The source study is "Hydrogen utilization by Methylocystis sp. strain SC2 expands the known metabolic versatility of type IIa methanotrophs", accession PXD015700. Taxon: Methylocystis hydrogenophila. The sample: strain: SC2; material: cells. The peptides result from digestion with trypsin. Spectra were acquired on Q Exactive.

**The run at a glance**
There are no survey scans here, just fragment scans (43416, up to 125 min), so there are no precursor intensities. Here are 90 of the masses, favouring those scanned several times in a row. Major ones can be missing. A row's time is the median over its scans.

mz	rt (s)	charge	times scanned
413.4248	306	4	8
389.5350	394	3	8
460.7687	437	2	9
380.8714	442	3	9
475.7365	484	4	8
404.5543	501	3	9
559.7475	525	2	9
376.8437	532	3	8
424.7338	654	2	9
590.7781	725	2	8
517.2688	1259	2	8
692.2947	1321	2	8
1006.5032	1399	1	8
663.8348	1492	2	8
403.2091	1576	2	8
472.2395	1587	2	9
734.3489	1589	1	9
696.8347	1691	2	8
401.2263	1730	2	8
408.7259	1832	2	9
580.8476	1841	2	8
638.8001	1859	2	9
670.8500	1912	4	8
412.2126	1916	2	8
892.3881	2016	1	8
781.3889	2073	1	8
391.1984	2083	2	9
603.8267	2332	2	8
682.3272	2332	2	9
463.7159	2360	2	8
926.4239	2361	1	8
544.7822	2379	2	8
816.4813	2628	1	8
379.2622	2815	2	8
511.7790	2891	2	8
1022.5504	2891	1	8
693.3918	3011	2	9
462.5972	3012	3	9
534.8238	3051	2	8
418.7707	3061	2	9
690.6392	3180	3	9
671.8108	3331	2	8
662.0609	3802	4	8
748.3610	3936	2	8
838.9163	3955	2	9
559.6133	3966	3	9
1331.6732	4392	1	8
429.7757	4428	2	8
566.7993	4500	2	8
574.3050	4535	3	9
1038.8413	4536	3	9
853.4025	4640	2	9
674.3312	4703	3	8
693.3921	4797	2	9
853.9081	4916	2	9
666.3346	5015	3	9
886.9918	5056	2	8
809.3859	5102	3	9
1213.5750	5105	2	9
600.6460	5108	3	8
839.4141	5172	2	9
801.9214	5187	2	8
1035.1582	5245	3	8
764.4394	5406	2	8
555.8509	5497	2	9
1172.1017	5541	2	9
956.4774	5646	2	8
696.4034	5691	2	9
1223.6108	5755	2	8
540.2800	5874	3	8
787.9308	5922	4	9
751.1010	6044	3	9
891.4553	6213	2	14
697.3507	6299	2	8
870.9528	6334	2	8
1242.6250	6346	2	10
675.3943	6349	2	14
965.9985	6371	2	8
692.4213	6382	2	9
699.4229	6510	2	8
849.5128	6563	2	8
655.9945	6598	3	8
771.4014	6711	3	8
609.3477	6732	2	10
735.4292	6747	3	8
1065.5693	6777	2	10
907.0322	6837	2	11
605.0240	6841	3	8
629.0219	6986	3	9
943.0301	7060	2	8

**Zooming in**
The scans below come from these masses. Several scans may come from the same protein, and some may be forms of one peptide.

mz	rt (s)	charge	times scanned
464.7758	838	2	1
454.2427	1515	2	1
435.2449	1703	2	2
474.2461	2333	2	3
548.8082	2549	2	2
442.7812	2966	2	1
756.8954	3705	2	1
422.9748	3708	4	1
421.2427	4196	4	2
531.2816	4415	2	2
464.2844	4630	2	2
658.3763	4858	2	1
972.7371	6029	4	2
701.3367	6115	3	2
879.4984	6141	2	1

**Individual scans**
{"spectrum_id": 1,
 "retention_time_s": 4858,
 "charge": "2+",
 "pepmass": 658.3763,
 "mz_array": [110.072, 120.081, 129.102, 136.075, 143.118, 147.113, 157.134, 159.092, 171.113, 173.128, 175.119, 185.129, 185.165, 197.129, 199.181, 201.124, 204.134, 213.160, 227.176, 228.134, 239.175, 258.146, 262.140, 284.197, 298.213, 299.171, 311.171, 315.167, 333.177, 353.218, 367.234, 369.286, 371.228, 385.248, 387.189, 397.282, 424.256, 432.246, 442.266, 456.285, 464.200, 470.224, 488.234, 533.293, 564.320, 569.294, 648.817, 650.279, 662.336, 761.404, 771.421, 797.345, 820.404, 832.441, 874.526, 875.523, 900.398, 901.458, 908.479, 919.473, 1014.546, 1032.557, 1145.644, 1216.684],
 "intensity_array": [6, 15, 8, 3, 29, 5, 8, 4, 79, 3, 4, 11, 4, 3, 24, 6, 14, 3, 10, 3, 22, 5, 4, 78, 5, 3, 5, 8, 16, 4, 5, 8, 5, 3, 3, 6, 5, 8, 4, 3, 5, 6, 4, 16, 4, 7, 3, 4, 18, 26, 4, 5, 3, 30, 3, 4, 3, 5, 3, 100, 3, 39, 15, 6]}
Peak labels:
147.113	y1 +K
204.134	y2 +G
333.177	y3 +E
432.246	y4 +V
533.293	y5 +T
662.336	y6 +E
761.404	y7 +V
832.441	y8 +A
919.473	y9 +S
1032.557	y10 +L
1145.644	y11 +L
1216.684	y12 +A
171.113	b2 +VA
284.197	b3 +L
397.282	b4 +L
129.102	y1-H2O
315.167	y3-H2O
901.458	y9-H2O
1014.546	y10-H2O
564.320	y11-H2O^2+
143.118	a2
369.286	a4
157.134	internal-AL-CO
173.128	internal-LS-CO
185.129	internal-AL
199.181	internal-LL-CO
201.124	internal-LS
227.176	internal-LL
258.146	internal-SAV
298.213	internal-ALL
371.228	internal-LSAV
385.248	internal-ALLS
387.189	internal-SAVE
Ranking:
1. VALLSAVETVEGK (0.99)

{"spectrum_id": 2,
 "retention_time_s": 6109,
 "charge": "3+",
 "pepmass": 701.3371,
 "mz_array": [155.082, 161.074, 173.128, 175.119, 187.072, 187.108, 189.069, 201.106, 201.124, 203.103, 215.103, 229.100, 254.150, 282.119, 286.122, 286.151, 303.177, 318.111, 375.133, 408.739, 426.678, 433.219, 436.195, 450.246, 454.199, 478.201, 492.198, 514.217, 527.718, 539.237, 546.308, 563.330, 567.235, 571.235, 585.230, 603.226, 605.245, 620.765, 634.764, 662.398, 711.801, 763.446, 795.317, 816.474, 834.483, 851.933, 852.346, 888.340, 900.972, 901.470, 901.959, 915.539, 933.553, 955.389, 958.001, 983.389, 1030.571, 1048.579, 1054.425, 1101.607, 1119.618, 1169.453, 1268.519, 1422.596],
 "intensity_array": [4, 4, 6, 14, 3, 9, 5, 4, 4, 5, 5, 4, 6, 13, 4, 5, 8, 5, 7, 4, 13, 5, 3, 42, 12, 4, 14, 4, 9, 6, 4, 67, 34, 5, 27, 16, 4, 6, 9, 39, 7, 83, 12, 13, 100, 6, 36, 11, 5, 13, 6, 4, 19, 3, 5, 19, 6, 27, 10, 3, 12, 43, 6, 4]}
Peak labels:
175.119	y1 +R
303.177	y2 +Q
450.246	y3 +F
563.330	y4 +L
662.398	y5 +V
763.446	y6 +T
834.483	y7 +A
933.553	y8 +V
1048.579	y9 +D
1119.618	y10 +A
282.119	b3 +SGH
436.195	b5 +PG
567.235	b6 +M
852.346	b9 +PMG
426.678	b9^2+
983.389	b10 +M
492.198	b10^2+
1054.425	b11 +A
527.718	b11^2+
1169.453	b12 +D
585.230	b12^2+
1268.519	b13 +V
634.764	b13^2+
286.151	y2-NH3
433.219	y3-NH3
546.308	y4-NH3
816.474	y7-H2O
408.739	y7-H2O^2+
915.539	y8-H2O
1030.571	y9-H2O
1101.607	y10-H2O
1422.596	b15-H2O
711.801	b15-H2O^2+
539.237	a6
955.389	a10
155.082	internal-PG
161.074	internal-GM-CO
173.128	internal-TV-CO
187.072	internal-AD
187.108	internal-DV-CO
189.069	internal-GM
201.106	internal-MP-CO
201.124	internal-TV
215.103	internal-DV
229.100	internal-MP
286.122	internal-PGM
318.111	internal-MAD
375.133	internal-GMAD
514.217	internal-PGMPM
571.235	internal-PGMPMG
603.226	internal-PMGMAD
Ranking:
1. SGHPGMPMGMADVATVLFQR (0.99)

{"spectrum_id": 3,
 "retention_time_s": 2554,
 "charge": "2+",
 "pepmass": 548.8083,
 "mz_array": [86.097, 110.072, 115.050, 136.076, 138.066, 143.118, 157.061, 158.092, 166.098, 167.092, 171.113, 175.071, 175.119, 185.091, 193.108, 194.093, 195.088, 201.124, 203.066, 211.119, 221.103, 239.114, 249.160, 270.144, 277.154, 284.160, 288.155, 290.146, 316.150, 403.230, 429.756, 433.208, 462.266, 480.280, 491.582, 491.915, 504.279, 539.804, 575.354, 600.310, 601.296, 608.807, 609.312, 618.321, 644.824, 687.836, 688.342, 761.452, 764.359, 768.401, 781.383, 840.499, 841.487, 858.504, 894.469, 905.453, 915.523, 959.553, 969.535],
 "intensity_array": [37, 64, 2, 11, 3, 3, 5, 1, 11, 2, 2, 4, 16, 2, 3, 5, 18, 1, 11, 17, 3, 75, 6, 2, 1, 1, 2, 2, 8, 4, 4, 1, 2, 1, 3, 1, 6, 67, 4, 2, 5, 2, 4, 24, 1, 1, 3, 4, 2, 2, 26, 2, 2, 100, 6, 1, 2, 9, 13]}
Peak labels:
175.119	y1 +R
462.266	y4 +SLS
575.354	y5 +L
761.452	y7 +SV
858.504	y8 +P
429.756	y8^2+
959.553	y9 +T
480.280	y9^2+
239.114	b2 +HT
158.092	y1-NH3
840.499	y8-H2O
221.103	b2-H2O
211.119	a2
539.804	prec-H2O^2+
185.091	internal-PS
201.124	internal-LS
270.144	internal-SLS-H2O
284.160	internal-PSV
288.155	internal-SLS
86.097	immonium L/I
110.072	immonium H
Ranking:
1. HTPSVLSLSR (0.99)

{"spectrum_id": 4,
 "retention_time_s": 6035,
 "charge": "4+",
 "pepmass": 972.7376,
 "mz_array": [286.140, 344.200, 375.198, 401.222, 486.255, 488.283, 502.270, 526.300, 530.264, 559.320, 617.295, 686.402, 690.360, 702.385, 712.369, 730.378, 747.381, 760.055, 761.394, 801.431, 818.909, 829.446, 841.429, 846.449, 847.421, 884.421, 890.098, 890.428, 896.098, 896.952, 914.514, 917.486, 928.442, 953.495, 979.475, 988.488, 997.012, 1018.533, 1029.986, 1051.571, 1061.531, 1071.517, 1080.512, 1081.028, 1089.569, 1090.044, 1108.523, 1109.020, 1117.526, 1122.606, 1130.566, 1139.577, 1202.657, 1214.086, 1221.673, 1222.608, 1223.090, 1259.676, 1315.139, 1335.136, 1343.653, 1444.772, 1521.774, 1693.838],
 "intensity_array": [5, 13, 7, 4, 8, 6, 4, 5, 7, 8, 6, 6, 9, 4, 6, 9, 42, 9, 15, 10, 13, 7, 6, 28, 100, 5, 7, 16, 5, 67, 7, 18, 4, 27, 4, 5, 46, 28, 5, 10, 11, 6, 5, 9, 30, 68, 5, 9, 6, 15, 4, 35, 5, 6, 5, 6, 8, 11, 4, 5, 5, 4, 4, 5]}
Peak labels:
375.198	y3 +AER
488.283	y4 +I
559.320	y5 +A
690.360	y6 +M
747.381	y7 +G
846.449	y8 +V
917.486	y9 +A
1018.533	y10 +T
1089.569	y11 +A
1202.657	y12 +L
1259.676	y13 +G
1117.526	b23^2+
1315.139	b27^2+
1343.653	b28^2+ +G
896.098	b28^3+
928.442	b19-H2O^2+
1029.986	b21-NH3^2+
1080.512	b22-NH3^2+
1108.523	b23-H2O^2+
1109.020	b23-NH3^2+
1214.086	b25-NH3^2+
1335.136	b28-NH3^2+
286.140	internal-SPT
Ranking:
1. QLGSPTAGHPEYGHAAGIETTTGPLGQGLATAVGMAIAER (0.90)

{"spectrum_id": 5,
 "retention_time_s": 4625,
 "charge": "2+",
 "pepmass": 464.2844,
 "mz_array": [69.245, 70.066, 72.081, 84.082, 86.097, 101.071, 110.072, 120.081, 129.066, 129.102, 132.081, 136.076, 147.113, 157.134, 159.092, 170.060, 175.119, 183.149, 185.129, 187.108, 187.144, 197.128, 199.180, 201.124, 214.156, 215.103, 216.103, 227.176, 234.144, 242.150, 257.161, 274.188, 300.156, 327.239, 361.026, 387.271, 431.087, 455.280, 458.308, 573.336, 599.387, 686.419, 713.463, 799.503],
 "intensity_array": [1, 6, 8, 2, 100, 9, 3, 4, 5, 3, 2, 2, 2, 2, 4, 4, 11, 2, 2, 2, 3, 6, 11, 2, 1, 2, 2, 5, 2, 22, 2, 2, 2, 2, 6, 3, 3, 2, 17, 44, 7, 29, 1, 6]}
Peak labels:
175.119	y1 +R
274.188	y2 +V
387.271	y3 +L
458.308	y4 +A
573.336	y5 +D
686.419	y6 +L
799.503	y7 +L
129.066	b2 +GA
242.150	b3 +L
257.161	y2-NH3
101.071	a2
214.156	a3
455.280	prec-H2O^2+
157.134	internal-AL-CO
185.129	internal-AL
199.180	internal-LL-CO
227.176	internal-LL
300.156	internal-LDA
72.081	immonium V
86.097	immonium L/I
Ranking:
1. GALLDALVR (0.99)

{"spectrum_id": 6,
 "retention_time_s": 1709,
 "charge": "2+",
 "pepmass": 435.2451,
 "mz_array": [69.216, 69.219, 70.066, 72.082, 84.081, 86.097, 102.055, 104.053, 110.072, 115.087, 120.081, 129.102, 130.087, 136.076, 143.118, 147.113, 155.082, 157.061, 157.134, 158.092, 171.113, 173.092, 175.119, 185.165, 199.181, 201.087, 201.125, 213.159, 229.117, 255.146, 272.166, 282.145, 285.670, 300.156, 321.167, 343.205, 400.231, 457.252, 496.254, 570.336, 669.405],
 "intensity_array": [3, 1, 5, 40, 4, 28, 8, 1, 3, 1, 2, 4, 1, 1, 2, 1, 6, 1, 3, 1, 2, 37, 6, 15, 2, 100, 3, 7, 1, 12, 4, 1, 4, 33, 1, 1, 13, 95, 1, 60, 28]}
Peak labels:
175.119	y1 +R
343.205	y3 +AP
400.231	y4 +G
457.252	y5 +G
570.336	y6 +L
285.670	y6^2+
669.405	y7 +V
201.087	b2 +AE
300.156	b3 +V
158.092	y1-NH3
255.146	y2-NH3
282.145	b3-H2O
173.092	a2
143.118	internal-LG-CO
171.113	internal-LG
185.165	internal-VL-CO
201.125	internal-EV-CO
213.159	internal-VL
229.117	internal-EV
70.066	immonium P
72.082	immonium V
86.097	immonium L/I
102.055	immonium E
Ranking:
1. AEVLGGAPR (0.99)

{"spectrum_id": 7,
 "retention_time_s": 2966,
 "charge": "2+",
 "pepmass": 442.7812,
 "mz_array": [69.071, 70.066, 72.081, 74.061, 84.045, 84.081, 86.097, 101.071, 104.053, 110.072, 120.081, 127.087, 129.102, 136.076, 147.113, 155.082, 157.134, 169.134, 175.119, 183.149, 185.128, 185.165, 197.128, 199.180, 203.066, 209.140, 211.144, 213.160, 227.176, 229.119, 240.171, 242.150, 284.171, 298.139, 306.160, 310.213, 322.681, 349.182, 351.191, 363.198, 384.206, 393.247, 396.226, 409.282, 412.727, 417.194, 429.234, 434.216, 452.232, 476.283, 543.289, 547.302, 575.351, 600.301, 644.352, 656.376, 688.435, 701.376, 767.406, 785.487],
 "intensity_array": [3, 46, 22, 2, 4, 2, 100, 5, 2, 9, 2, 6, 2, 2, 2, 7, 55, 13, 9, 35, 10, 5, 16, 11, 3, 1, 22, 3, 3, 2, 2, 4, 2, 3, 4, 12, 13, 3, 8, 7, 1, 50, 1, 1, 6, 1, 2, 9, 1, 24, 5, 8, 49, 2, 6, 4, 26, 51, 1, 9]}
Peak labels:
175.119	y1 +R
363.198	y3 +TS
476.283	y4 +L
575.351	y5 +V
688.435	y6 +I
785.487	y7 +P
393.247	y7^2+
197.128	b2 +VP
310.213	b3 +I
409.282	b4 +V
169.134	a2
183.149	internal-PI-CO
185.165	internal-IV-CO
211.144	internal-PI
213.160	internal-IV
70.066	immonium P
72.081	immonium V
74.061	immonium T
86.097	immonium L/I
Ranking:
1. VPIVLTSR (0.99)
Probable second peptide in the scan: AIGPIQMR (2+), giving b2 185.128, b3 242.150, y2 306.160, y3 434.216, y4 547.302, y5 644.352, y6 701.376

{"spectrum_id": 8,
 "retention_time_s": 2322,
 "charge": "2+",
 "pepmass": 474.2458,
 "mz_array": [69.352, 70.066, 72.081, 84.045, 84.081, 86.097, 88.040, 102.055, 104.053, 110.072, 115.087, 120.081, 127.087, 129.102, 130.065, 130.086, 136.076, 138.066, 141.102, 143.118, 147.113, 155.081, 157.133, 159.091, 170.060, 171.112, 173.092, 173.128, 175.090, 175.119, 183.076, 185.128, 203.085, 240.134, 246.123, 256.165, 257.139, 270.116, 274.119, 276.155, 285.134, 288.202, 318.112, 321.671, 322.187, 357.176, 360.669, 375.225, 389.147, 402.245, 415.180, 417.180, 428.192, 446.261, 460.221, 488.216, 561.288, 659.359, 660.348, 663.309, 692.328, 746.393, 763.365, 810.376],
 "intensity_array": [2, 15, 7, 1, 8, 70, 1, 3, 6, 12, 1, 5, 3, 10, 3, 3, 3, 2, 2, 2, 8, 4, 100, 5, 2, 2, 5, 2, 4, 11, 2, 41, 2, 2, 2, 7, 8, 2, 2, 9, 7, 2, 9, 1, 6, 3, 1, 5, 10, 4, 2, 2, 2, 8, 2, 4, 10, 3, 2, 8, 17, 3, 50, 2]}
Peak labels:
147.113	y1 +K
276.155	y2 +E
375.225	y3 +V
446.261	y4 +A
561.288	y5 +D
692.328	y6 +M
763.365	y7 +A
185.128	b2 +AL
256.165	b3 +A
129.102	y1-H2O
130.086	y1-NH3
157.133	a2
143.118	internal-AV-CO
171.112	internal-AV
175.090	internal-AM-CO
203.085	internal-AM
318.112	internal-AMD
389.147	internal-AMDA
415.180	internal-DAVE
417.180	internal-MDAV
72.081	immonium V
84.045	immonium E-H2O
84.081	immonium K-NH3
86.097	immonium L/I
88.040	immonium D
102.055	immonium E
104.053	immonium M
Ranking:
1. ALAMDAVEK (0.99)

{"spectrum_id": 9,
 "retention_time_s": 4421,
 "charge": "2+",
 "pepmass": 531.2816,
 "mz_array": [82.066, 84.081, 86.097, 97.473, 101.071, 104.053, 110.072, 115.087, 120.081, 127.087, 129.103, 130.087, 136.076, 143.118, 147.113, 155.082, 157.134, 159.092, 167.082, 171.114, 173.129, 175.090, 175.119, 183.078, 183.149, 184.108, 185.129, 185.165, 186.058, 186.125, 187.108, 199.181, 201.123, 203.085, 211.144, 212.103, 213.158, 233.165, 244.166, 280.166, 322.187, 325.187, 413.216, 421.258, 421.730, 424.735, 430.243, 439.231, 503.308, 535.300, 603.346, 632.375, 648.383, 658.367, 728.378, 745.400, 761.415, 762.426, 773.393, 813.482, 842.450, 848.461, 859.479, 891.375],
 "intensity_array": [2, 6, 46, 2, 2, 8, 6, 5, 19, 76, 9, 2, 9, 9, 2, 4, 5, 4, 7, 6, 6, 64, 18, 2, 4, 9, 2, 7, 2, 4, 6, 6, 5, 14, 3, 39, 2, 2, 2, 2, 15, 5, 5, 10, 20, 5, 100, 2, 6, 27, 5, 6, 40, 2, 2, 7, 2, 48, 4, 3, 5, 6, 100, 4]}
Peak labels:
175.119	y1 +R
322.187	y2 +F
421.258	y3 +V
535.300	y4 +N
648.383	y5 +L
762.426	y6 +N
859.479	y7 +P
430.243	y7^2+
203.085	b2 +AM
745.400	y6-NH3
842.450	y7-NH3
421.730	y7-NH3^2+
175.090	a2
184.108	internal-PN-CO
212.103	internal-PN
325.187	internal-PNL
439.231	internal-PNLN
86.097	immonium L/I
104.053	immonium M
120.081	immonium F
Ranking:
1. AMPNLNVFR (0.99)

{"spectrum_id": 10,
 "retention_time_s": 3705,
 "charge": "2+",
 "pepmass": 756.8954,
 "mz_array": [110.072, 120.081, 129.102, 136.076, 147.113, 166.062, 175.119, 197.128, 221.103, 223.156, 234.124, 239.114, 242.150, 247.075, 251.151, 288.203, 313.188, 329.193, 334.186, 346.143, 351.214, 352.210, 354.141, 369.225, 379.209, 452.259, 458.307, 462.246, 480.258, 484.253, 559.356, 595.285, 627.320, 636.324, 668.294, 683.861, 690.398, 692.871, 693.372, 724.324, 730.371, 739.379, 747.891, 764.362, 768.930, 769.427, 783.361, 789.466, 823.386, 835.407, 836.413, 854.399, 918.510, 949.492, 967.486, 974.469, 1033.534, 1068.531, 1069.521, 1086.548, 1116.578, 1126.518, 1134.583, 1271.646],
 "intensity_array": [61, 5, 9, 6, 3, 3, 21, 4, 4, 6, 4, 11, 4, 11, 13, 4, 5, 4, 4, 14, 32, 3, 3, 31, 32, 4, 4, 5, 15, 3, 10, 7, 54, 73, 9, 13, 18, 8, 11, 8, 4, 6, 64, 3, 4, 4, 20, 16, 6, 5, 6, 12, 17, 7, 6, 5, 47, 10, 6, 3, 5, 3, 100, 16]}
Peak labels:
288.203	y2 +VR(me)
458.307	y4 +AV
789.466	y7 +LM(ox)A
918.510	y8 +E
1033.534	y9 +D
1134.583	y10 +T
1271.646	y11 +H
636.324	y11^2+
692.871	y12^2+ +L
242.150	b3 +GAL
379.209	b4 +H
480.258	b5 +T
595.285	b6 +D
724.324	b7 +E
1126.518	b11
1116.578	y10-H2O
627.320	y11-H2O^2+
683.861	y12-H2O^2+
462.246	b5-H2O
351.214	a4
452.259	a5
747.891	prec-H2O^2+
221.103	internal-HT-H2O
223.156	internal-LH-CO
239.114	internal-HT
251.151	internal-LH
354.141	internal-HTD
110.072	immonium H
693.372	y12^2+ isotope
Ranking:
1. GALHTDELM(ox)AAVVR(me) (0.25)

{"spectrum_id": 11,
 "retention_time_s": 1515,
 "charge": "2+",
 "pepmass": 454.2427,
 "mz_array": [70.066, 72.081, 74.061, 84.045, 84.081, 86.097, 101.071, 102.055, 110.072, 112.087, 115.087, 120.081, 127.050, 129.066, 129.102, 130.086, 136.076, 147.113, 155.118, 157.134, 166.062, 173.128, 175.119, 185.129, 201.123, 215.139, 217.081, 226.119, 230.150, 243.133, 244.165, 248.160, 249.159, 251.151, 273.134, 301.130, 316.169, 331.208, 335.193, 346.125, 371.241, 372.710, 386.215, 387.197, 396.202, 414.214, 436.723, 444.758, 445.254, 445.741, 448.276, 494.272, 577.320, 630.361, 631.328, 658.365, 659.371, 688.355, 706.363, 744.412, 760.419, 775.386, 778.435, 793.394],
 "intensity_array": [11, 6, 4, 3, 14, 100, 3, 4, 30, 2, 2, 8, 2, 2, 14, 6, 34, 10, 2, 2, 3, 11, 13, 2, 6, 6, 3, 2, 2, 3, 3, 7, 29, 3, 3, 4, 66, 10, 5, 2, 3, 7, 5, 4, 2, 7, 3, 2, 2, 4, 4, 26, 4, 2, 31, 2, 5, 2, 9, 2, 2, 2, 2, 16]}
Peak labels:
175.119	y1 +R
331.208	y3 +GV
494.272	y4 +Y
631.328	y5 +H
316.169	y5^2+
744.412	y6 +I
372.710	y6^2+
414.214	b3 +YIH
396.202	b3-H2O
249.159	a2
386.215	a3
251.151	internal-IH
273.134	internal-HY-CO
301.130	internal-HY
72.081	immonium V
86.097	immonium L/I
110.072	immonium H
112.087	immonium R-NH3
136.076	immonium Y
Ranking:
1. YIHYGVR (0.85)
2. LSEELSTK as its M+1 isotope (0.05)
The fragments do not clearly separate these candidates.

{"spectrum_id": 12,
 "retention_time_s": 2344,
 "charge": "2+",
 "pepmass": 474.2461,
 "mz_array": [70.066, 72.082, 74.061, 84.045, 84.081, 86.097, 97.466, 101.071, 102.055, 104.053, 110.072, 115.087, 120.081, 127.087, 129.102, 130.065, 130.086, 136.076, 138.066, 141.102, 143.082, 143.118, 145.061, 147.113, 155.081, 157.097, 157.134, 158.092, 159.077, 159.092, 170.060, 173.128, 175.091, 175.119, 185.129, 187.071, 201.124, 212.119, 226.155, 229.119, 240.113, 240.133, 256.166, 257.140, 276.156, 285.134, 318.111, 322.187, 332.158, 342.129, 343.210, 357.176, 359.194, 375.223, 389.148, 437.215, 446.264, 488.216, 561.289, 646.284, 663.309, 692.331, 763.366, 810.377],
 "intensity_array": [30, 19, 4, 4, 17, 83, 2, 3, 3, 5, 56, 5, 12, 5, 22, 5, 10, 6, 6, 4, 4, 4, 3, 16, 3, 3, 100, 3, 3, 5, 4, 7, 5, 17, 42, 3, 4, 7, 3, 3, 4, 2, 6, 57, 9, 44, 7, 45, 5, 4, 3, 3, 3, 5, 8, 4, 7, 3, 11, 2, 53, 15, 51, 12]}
The same precursor as scan 8 and at about the same time. Shared peaks include scan 8's b3, y1, y2, y3, y4, y5, y6 and y7.
Peak labels:
147.113	y1 +K
276.156	y2 +E
375.223	y3 +V
446.264	y4 +A
561.289	y5 +D
692.331	y6 +M
763.366	y7 +A
185.129	b2 +AL
256.166	b3 +A
129.102	y1-H2O
130.086	y1-NH3
157.134	a2
159.077	internal-DA-CO
187.071	internal-DA
201.124	internal-VE-CO
229.119	internal-VE
318.111	internal-AMD
389.148	internal-AMDA
72.082	immonium V
84.045	immonium E-H2O
84.081	immonium K-NH3
86.097	immonium L/I
102.055	immonium E
104.053	immonium M
Ranking:
1. ALAMDAVEK (0.99)

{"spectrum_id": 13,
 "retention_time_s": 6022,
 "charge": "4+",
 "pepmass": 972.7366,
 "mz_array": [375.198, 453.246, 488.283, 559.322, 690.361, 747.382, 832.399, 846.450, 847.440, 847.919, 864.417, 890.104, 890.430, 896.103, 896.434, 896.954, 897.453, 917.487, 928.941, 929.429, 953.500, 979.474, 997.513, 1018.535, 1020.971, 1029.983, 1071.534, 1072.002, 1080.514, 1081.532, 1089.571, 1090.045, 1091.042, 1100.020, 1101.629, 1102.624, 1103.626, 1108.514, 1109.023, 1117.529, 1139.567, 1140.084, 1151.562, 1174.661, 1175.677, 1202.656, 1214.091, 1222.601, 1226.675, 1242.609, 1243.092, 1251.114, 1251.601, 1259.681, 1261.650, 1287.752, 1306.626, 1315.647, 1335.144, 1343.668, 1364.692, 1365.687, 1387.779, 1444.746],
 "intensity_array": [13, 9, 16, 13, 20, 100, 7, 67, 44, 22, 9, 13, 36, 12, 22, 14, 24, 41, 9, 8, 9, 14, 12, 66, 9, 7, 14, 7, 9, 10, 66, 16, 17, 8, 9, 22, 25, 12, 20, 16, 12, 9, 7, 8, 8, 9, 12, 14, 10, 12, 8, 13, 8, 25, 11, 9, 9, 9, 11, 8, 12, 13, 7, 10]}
Same precursor as scan 4 and at about the same time. Recurring here: that scan's y6, y7, y8, y9, y10, y11, y12 and y13.
Peak labels:
375.198	y3 +AER
488.283	y4 +I
559.322	y5 +A
690.361	y6 +M
747.382	y7 +G
846.450	y8 +V
917.487	y9 +A
1018.535	y10 +T
1089.571	y11 +A
1202.656	y12 +L
1259.681	y13 +G
1444.746	y15 +GQ
1117.529	b23^2+
1222.601	b25^2+ +PL
1251.114	b26^2+ +G
896.103	b28^3+ +QG
832.399	b9-NH3
864.417	b18-NH3^2+
928.941	b19-NH3^2+
1029.983	b21-NH3^2+
1080.514	b22-NH3^2+
1108.514	b23-H2O^2+
1109.023	b23-NH3^2+
1214.091	b25-NH3^2+
1306.626	b27-NH3^2+
1335.144	b28-NH3^2+
453.246	internal-PLGQG
896.434	b28^3+ isotope
Ranking:
1. QLGSPTAGHPEYGHAAGIETTTGPLGQGLATAVGMAIAER (0.90)

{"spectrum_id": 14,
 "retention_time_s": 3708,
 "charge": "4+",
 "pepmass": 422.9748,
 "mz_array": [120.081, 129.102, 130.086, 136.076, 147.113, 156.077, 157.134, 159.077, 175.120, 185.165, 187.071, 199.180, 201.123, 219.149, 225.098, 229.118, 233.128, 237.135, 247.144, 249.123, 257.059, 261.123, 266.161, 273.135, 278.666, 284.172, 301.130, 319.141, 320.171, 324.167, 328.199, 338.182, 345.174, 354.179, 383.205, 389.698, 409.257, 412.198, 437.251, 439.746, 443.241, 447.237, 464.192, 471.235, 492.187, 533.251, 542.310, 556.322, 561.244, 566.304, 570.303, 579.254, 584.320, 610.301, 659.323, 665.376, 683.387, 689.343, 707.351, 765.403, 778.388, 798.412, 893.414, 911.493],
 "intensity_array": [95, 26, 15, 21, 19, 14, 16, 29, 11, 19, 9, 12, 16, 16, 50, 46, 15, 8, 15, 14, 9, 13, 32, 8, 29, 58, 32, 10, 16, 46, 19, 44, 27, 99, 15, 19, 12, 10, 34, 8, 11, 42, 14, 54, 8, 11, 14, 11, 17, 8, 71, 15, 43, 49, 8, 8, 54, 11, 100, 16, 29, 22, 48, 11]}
Peak labels:
147.113	y1 +K
284.172	y2 +H
447.237	y3 +Y
610.301	y4 +Y
707.351	y5 +P
354.179	y5^2+
778.388	y6 +A
389.698	y6^2+
893.414	y7 +D
201.123	b2 +IS
338.182	b3 +H
437.251	b4 +V
584.320	b5 +F
683.387	b6 +V
911.493	b8 +ID
129.102	y1-H2O
130.086	y1-NH3
266.161	y2-H2O
320.171	b3-H2O
566.304	b5-H2O
665.376	b6-H2O
409.257	a4
556.322	a5
159.077	internal-DA-CO
187.071	internal-DA
219.149	internal-VF-CO
225.098	internal-SH
229.118	internal-ID
233.128	internal-PY-CO
237.135	internal-HV
247.144	internal-VF
261.123	internal-PY
273.135	internal-YH-CO
301.130	internal-YH
324.167	internal-SHV
464.192	internal-YYH
471.235	internal-SHVF
561.244	internal-PYYH
120.081	immonium F
136.076	immonium Y
Ranking:
1. ISHVFVIDAPYYHK (0.99)

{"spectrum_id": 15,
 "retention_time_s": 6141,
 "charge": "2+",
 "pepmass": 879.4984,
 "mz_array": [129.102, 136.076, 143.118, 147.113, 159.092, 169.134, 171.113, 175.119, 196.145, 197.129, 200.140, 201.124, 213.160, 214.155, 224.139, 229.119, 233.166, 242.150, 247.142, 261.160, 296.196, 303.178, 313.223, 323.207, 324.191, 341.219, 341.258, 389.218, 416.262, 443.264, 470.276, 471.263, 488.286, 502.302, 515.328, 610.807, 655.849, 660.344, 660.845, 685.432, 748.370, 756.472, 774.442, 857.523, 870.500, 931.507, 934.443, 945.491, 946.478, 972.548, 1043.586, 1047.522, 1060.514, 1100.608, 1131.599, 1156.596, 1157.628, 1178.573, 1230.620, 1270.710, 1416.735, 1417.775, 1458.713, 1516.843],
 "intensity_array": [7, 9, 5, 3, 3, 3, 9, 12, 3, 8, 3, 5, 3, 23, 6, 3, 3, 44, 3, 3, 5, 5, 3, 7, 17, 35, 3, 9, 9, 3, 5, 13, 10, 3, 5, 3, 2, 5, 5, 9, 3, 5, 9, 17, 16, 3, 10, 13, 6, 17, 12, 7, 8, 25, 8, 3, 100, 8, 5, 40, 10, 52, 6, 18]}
Peak labels:
175.119	y1 +R
303.178	y3 +GA
416.262	y4 +L
515.328	y5 +V
685.432	y7 +GL
756.472	y8 +A
857.523	y9 +T
972.548	y10 +D
1043.586	y11 +A
1100.608	y12 +G
1157.628	y13 +G
1270.710	y14 +L
1417.775	y15 +F
1516.843	y16 +V
242.150	b2 +QL
341.219	b3 +V
488.286	b4 +F
224.139	b2-H2O
323.207	b3-H2O
324.191	b3-NH3
470.276	b4-H2O
471.263	b4-NH3
214.155	a2
313.223	a3
870.500	prec-H2O^2+
143.118	internal-LG-CO
171.113	internal-LG
213.160	internal-LV
233.166	internal-FL-CO
247.142	internal-VF
261.160	internal-FL
Ranking:
1. QLVFLGGADTAGLVLGAR (0.99)

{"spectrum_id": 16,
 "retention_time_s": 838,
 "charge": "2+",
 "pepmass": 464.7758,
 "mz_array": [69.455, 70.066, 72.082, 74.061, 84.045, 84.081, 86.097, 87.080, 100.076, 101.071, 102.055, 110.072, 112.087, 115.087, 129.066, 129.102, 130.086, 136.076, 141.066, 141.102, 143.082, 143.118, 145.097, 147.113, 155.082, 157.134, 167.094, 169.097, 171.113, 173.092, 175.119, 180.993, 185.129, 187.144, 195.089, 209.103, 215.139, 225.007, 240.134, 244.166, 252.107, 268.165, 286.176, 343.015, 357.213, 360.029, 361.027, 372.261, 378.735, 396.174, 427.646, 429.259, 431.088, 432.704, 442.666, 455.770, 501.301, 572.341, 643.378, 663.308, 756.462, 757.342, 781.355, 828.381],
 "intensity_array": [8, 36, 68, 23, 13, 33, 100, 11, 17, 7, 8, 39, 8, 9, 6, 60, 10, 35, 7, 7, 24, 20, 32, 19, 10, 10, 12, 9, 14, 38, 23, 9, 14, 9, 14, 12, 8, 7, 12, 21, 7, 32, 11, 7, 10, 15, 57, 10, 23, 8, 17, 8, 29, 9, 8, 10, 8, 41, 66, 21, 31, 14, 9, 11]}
Peak labels:
147.113	y1 +K
244.166	y2 +P
372.261	y3 +K
501.301	y4 +E
572.341	y5 +A
643.378	y6 +A
756.462	y7 +L
378.735	y7^2+
429.259	y8^2+ +T
173.092	b2 +AT
286.176	b3 +L
357.213	b4 +A
129.102	y1-H2O
130.086	y1-NH3
155.082	b2-H2O
268.165	b3-H2O
145.097	a2
455.770	prec-H2O^2+
115.087	internal-AA-CO
143.082	internal-AA
157.134	internal-LA-CO
185.129	internal-LA
187.144	internal-TL-CO
215.139	internal-TL
70.066	immonium P
74.061	immonium T
84.045	immonium E-H2O
84.081	immonium K-NH3
86.097	immonium L/I
102.055	immonium E
Ranking:
1. ATLAAEKPK (0.99)

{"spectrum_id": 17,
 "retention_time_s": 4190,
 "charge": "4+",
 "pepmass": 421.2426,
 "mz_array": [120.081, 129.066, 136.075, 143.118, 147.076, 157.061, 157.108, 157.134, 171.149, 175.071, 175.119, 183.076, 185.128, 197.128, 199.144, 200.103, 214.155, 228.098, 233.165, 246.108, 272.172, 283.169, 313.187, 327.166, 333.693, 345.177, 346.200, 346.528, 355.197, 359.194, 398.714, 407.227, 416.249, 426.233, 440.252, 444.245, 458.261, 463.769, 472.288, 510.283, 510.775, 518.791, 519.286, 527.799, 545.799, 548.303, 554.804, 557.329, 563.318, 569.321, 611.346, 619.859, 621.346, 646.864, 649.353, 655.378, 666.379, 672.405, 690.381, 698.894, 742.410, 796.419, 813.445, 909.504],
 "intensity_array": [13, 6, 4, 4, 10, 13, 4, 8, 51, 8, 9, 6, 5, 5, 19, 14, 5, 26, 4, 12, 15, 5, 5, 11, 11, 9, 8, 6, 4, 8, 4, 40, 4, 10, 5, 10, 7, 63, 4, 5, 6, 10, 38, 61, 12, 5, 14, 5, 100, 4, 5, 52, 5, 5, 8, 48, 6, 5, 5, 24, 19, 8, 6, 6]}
Peak labels:
175.119	y1 +R
272.172	y2 +P
283.169	y4^2+ +HR
666.379	y5 +T
333.693	y5^2+
813.445	y6 +F
407.227	y6^2+
463.769	y7^2+ +I
527.799	y8^2+ +Q
563.318	y9^2+ +A
619.859	y10^2+ +L
655.378	y11^2+ +A
698.894	y12^2+ +S
742.410	y13^2+ +S
199.144	b2 +VV
444.245	b5 +SSA
557.329	b6 +L
157.108	y1-H2O
548.303	y4-NH3
649.353	y5-NH3
796.419	y6-NH3
398.714	y6-NH3^2+
909.504	y7-NH3
518.791	y8-H2O^2+
519.286	y8-NH3^2+
554.804	y9-NH3^2+
611.346	y10-NH3^2+
646.864	y11-NH3^2+
690.381	y12-NH3^2+
355.197	b4-H2O
426.233	b5-H2O
171.149	a2
416.249	a5
147.076	internal-SS-CO
157.061	internal-SS-H2O
157.134	internal-AL-CO
175.071	internal-SS
185.128	internal-AL
200.103	internal-AQ
228.098	internal-SSA-H2O
246.108	internal-SSA
313.187	internal-LAQ
345.177	internal-VSSA
359.194	internal-SSAL
120.081	immonium F
Ranking:
1. VVSSALAQIFTHRPR (0.99)

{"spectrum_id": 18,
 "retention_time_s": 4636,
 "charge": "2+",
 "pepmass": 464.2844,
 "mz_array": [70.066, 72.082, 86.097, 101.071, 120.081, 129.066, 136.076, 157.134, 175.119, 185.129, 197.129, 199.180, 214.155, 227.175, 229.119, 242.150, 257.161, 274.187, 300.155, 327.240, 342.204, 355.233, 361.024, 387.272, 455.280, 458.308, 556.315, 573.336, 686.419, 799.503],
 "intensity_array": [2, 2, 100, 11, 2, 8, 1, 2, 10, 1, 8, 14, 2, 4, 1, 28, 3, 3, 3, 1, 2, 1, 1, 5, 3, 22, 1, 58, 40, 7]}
The same precursor as scan 5 and at about the same time. Recurring here: that scan's b3, y1, y2, y3, y4, y5, y6 and y7.
Peak labels:
175.119	y1 +R
274.187	y2 +V
387.272	y3 +L
458.308	y4 +A
573.336	y5 +D
686.419	y6 +L
799.503	y7 +L
129.066	b2 +GA
242.150	b3 +L
355.233	b4 +L
257.161	y2-NH3
556.315	y5-NH3
101.071	a2
214.155	a3
327.240	a4
455.280	prec-H2O^2+
157.134	internal-AL-CO
185.129	internal-AL
199.180	internal-LL-CO
227.175	internal-LL
229.119	internal-LD
300.155	internal-LDA
342.204	internal-LLD
72.082	immonium V
86.097	immonium L/I
Ranking:
1. GALLDALVR (0.99)

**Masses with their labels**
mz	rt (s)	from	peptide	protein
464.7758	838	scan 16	ATLAAEKPK	a variant or close relative of tkt
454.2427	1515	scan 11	YIHYGVR	tkt
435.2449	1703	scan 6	AEVLGGAPR	tkt
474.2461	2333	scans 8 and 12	ALAMDAVEK	tkt
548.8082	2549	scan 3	HTPSVLSLSR	tkt
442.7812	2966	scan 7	VPIVLTSR	Bifunctional enoyl-CoA hydratase/phosphate acetyltransferase (A0ABX6EF16)
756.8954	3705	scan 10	GALHTDELM(ox)AAVVR(me) (only a guess)	a variant or close relative of Bifunctional enoyl-CoA hydratase/phosphate acetyltransferase (A0ABX6EF16), if the peptide is right
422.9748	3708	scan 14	ISHVFVIDAPYYHK	Bifunctional enoyl-CoA hydratase/phosphate acetyltransferase (A0ABX6EF16)
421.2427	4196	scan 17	VVSSALAQIFTHRPR	Bifunctional enoyl-CoA hydratase/phosphate acetyltransferase (A0ABX6EF16)
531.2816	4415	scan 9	AMPNLNVFR	a variant or close relative of tkt
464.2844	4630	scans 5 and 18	GALLDALVR	Bifunctional enoyl-CoA hydratase/phosphate acetyltransferase (A0ABX6EF16)
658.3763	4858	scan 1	VALLSAVETVEGK	Bifunctional enoyl-CoA hydratase/phosphate acetyltransferase (A0ABX6EF16)
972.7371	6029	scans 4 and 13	QLGSPTAGHPEYGHAAGIETTTGPLGQGLATAVGMAIAER	tkt
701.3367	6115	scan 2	SGHPGMPMGMADVATVLFQR	a variant or close relative of tkt
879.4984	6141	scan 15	QLVFLGGADTAGLVLGAR	Bifunctional enoyl-CoA hydratase/phosphate acetyltransferase (A0ABX6EF16)

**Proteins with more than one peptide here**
- Scans 1, 5, 7, 14, 15, 17 and 18: 6 peptides of Bifunctional enoyl-CoA hydratase/phosphate acetyltransferase (F7D13_04665, A0ABX6EF16, Methylocystis rosea). These scans cover residues 27-35, 147-160, 199-211, 280-305 and 313-327 of its 330 residues. Scan 10 may belong here too.
- Scans 2, 3, 4, 6, 8, 9, 11, 12, 13 and 16: 8 peptides of Transketolase (tkt, A0ABX6EL86, Methylocystis rosea) or of its close relatives.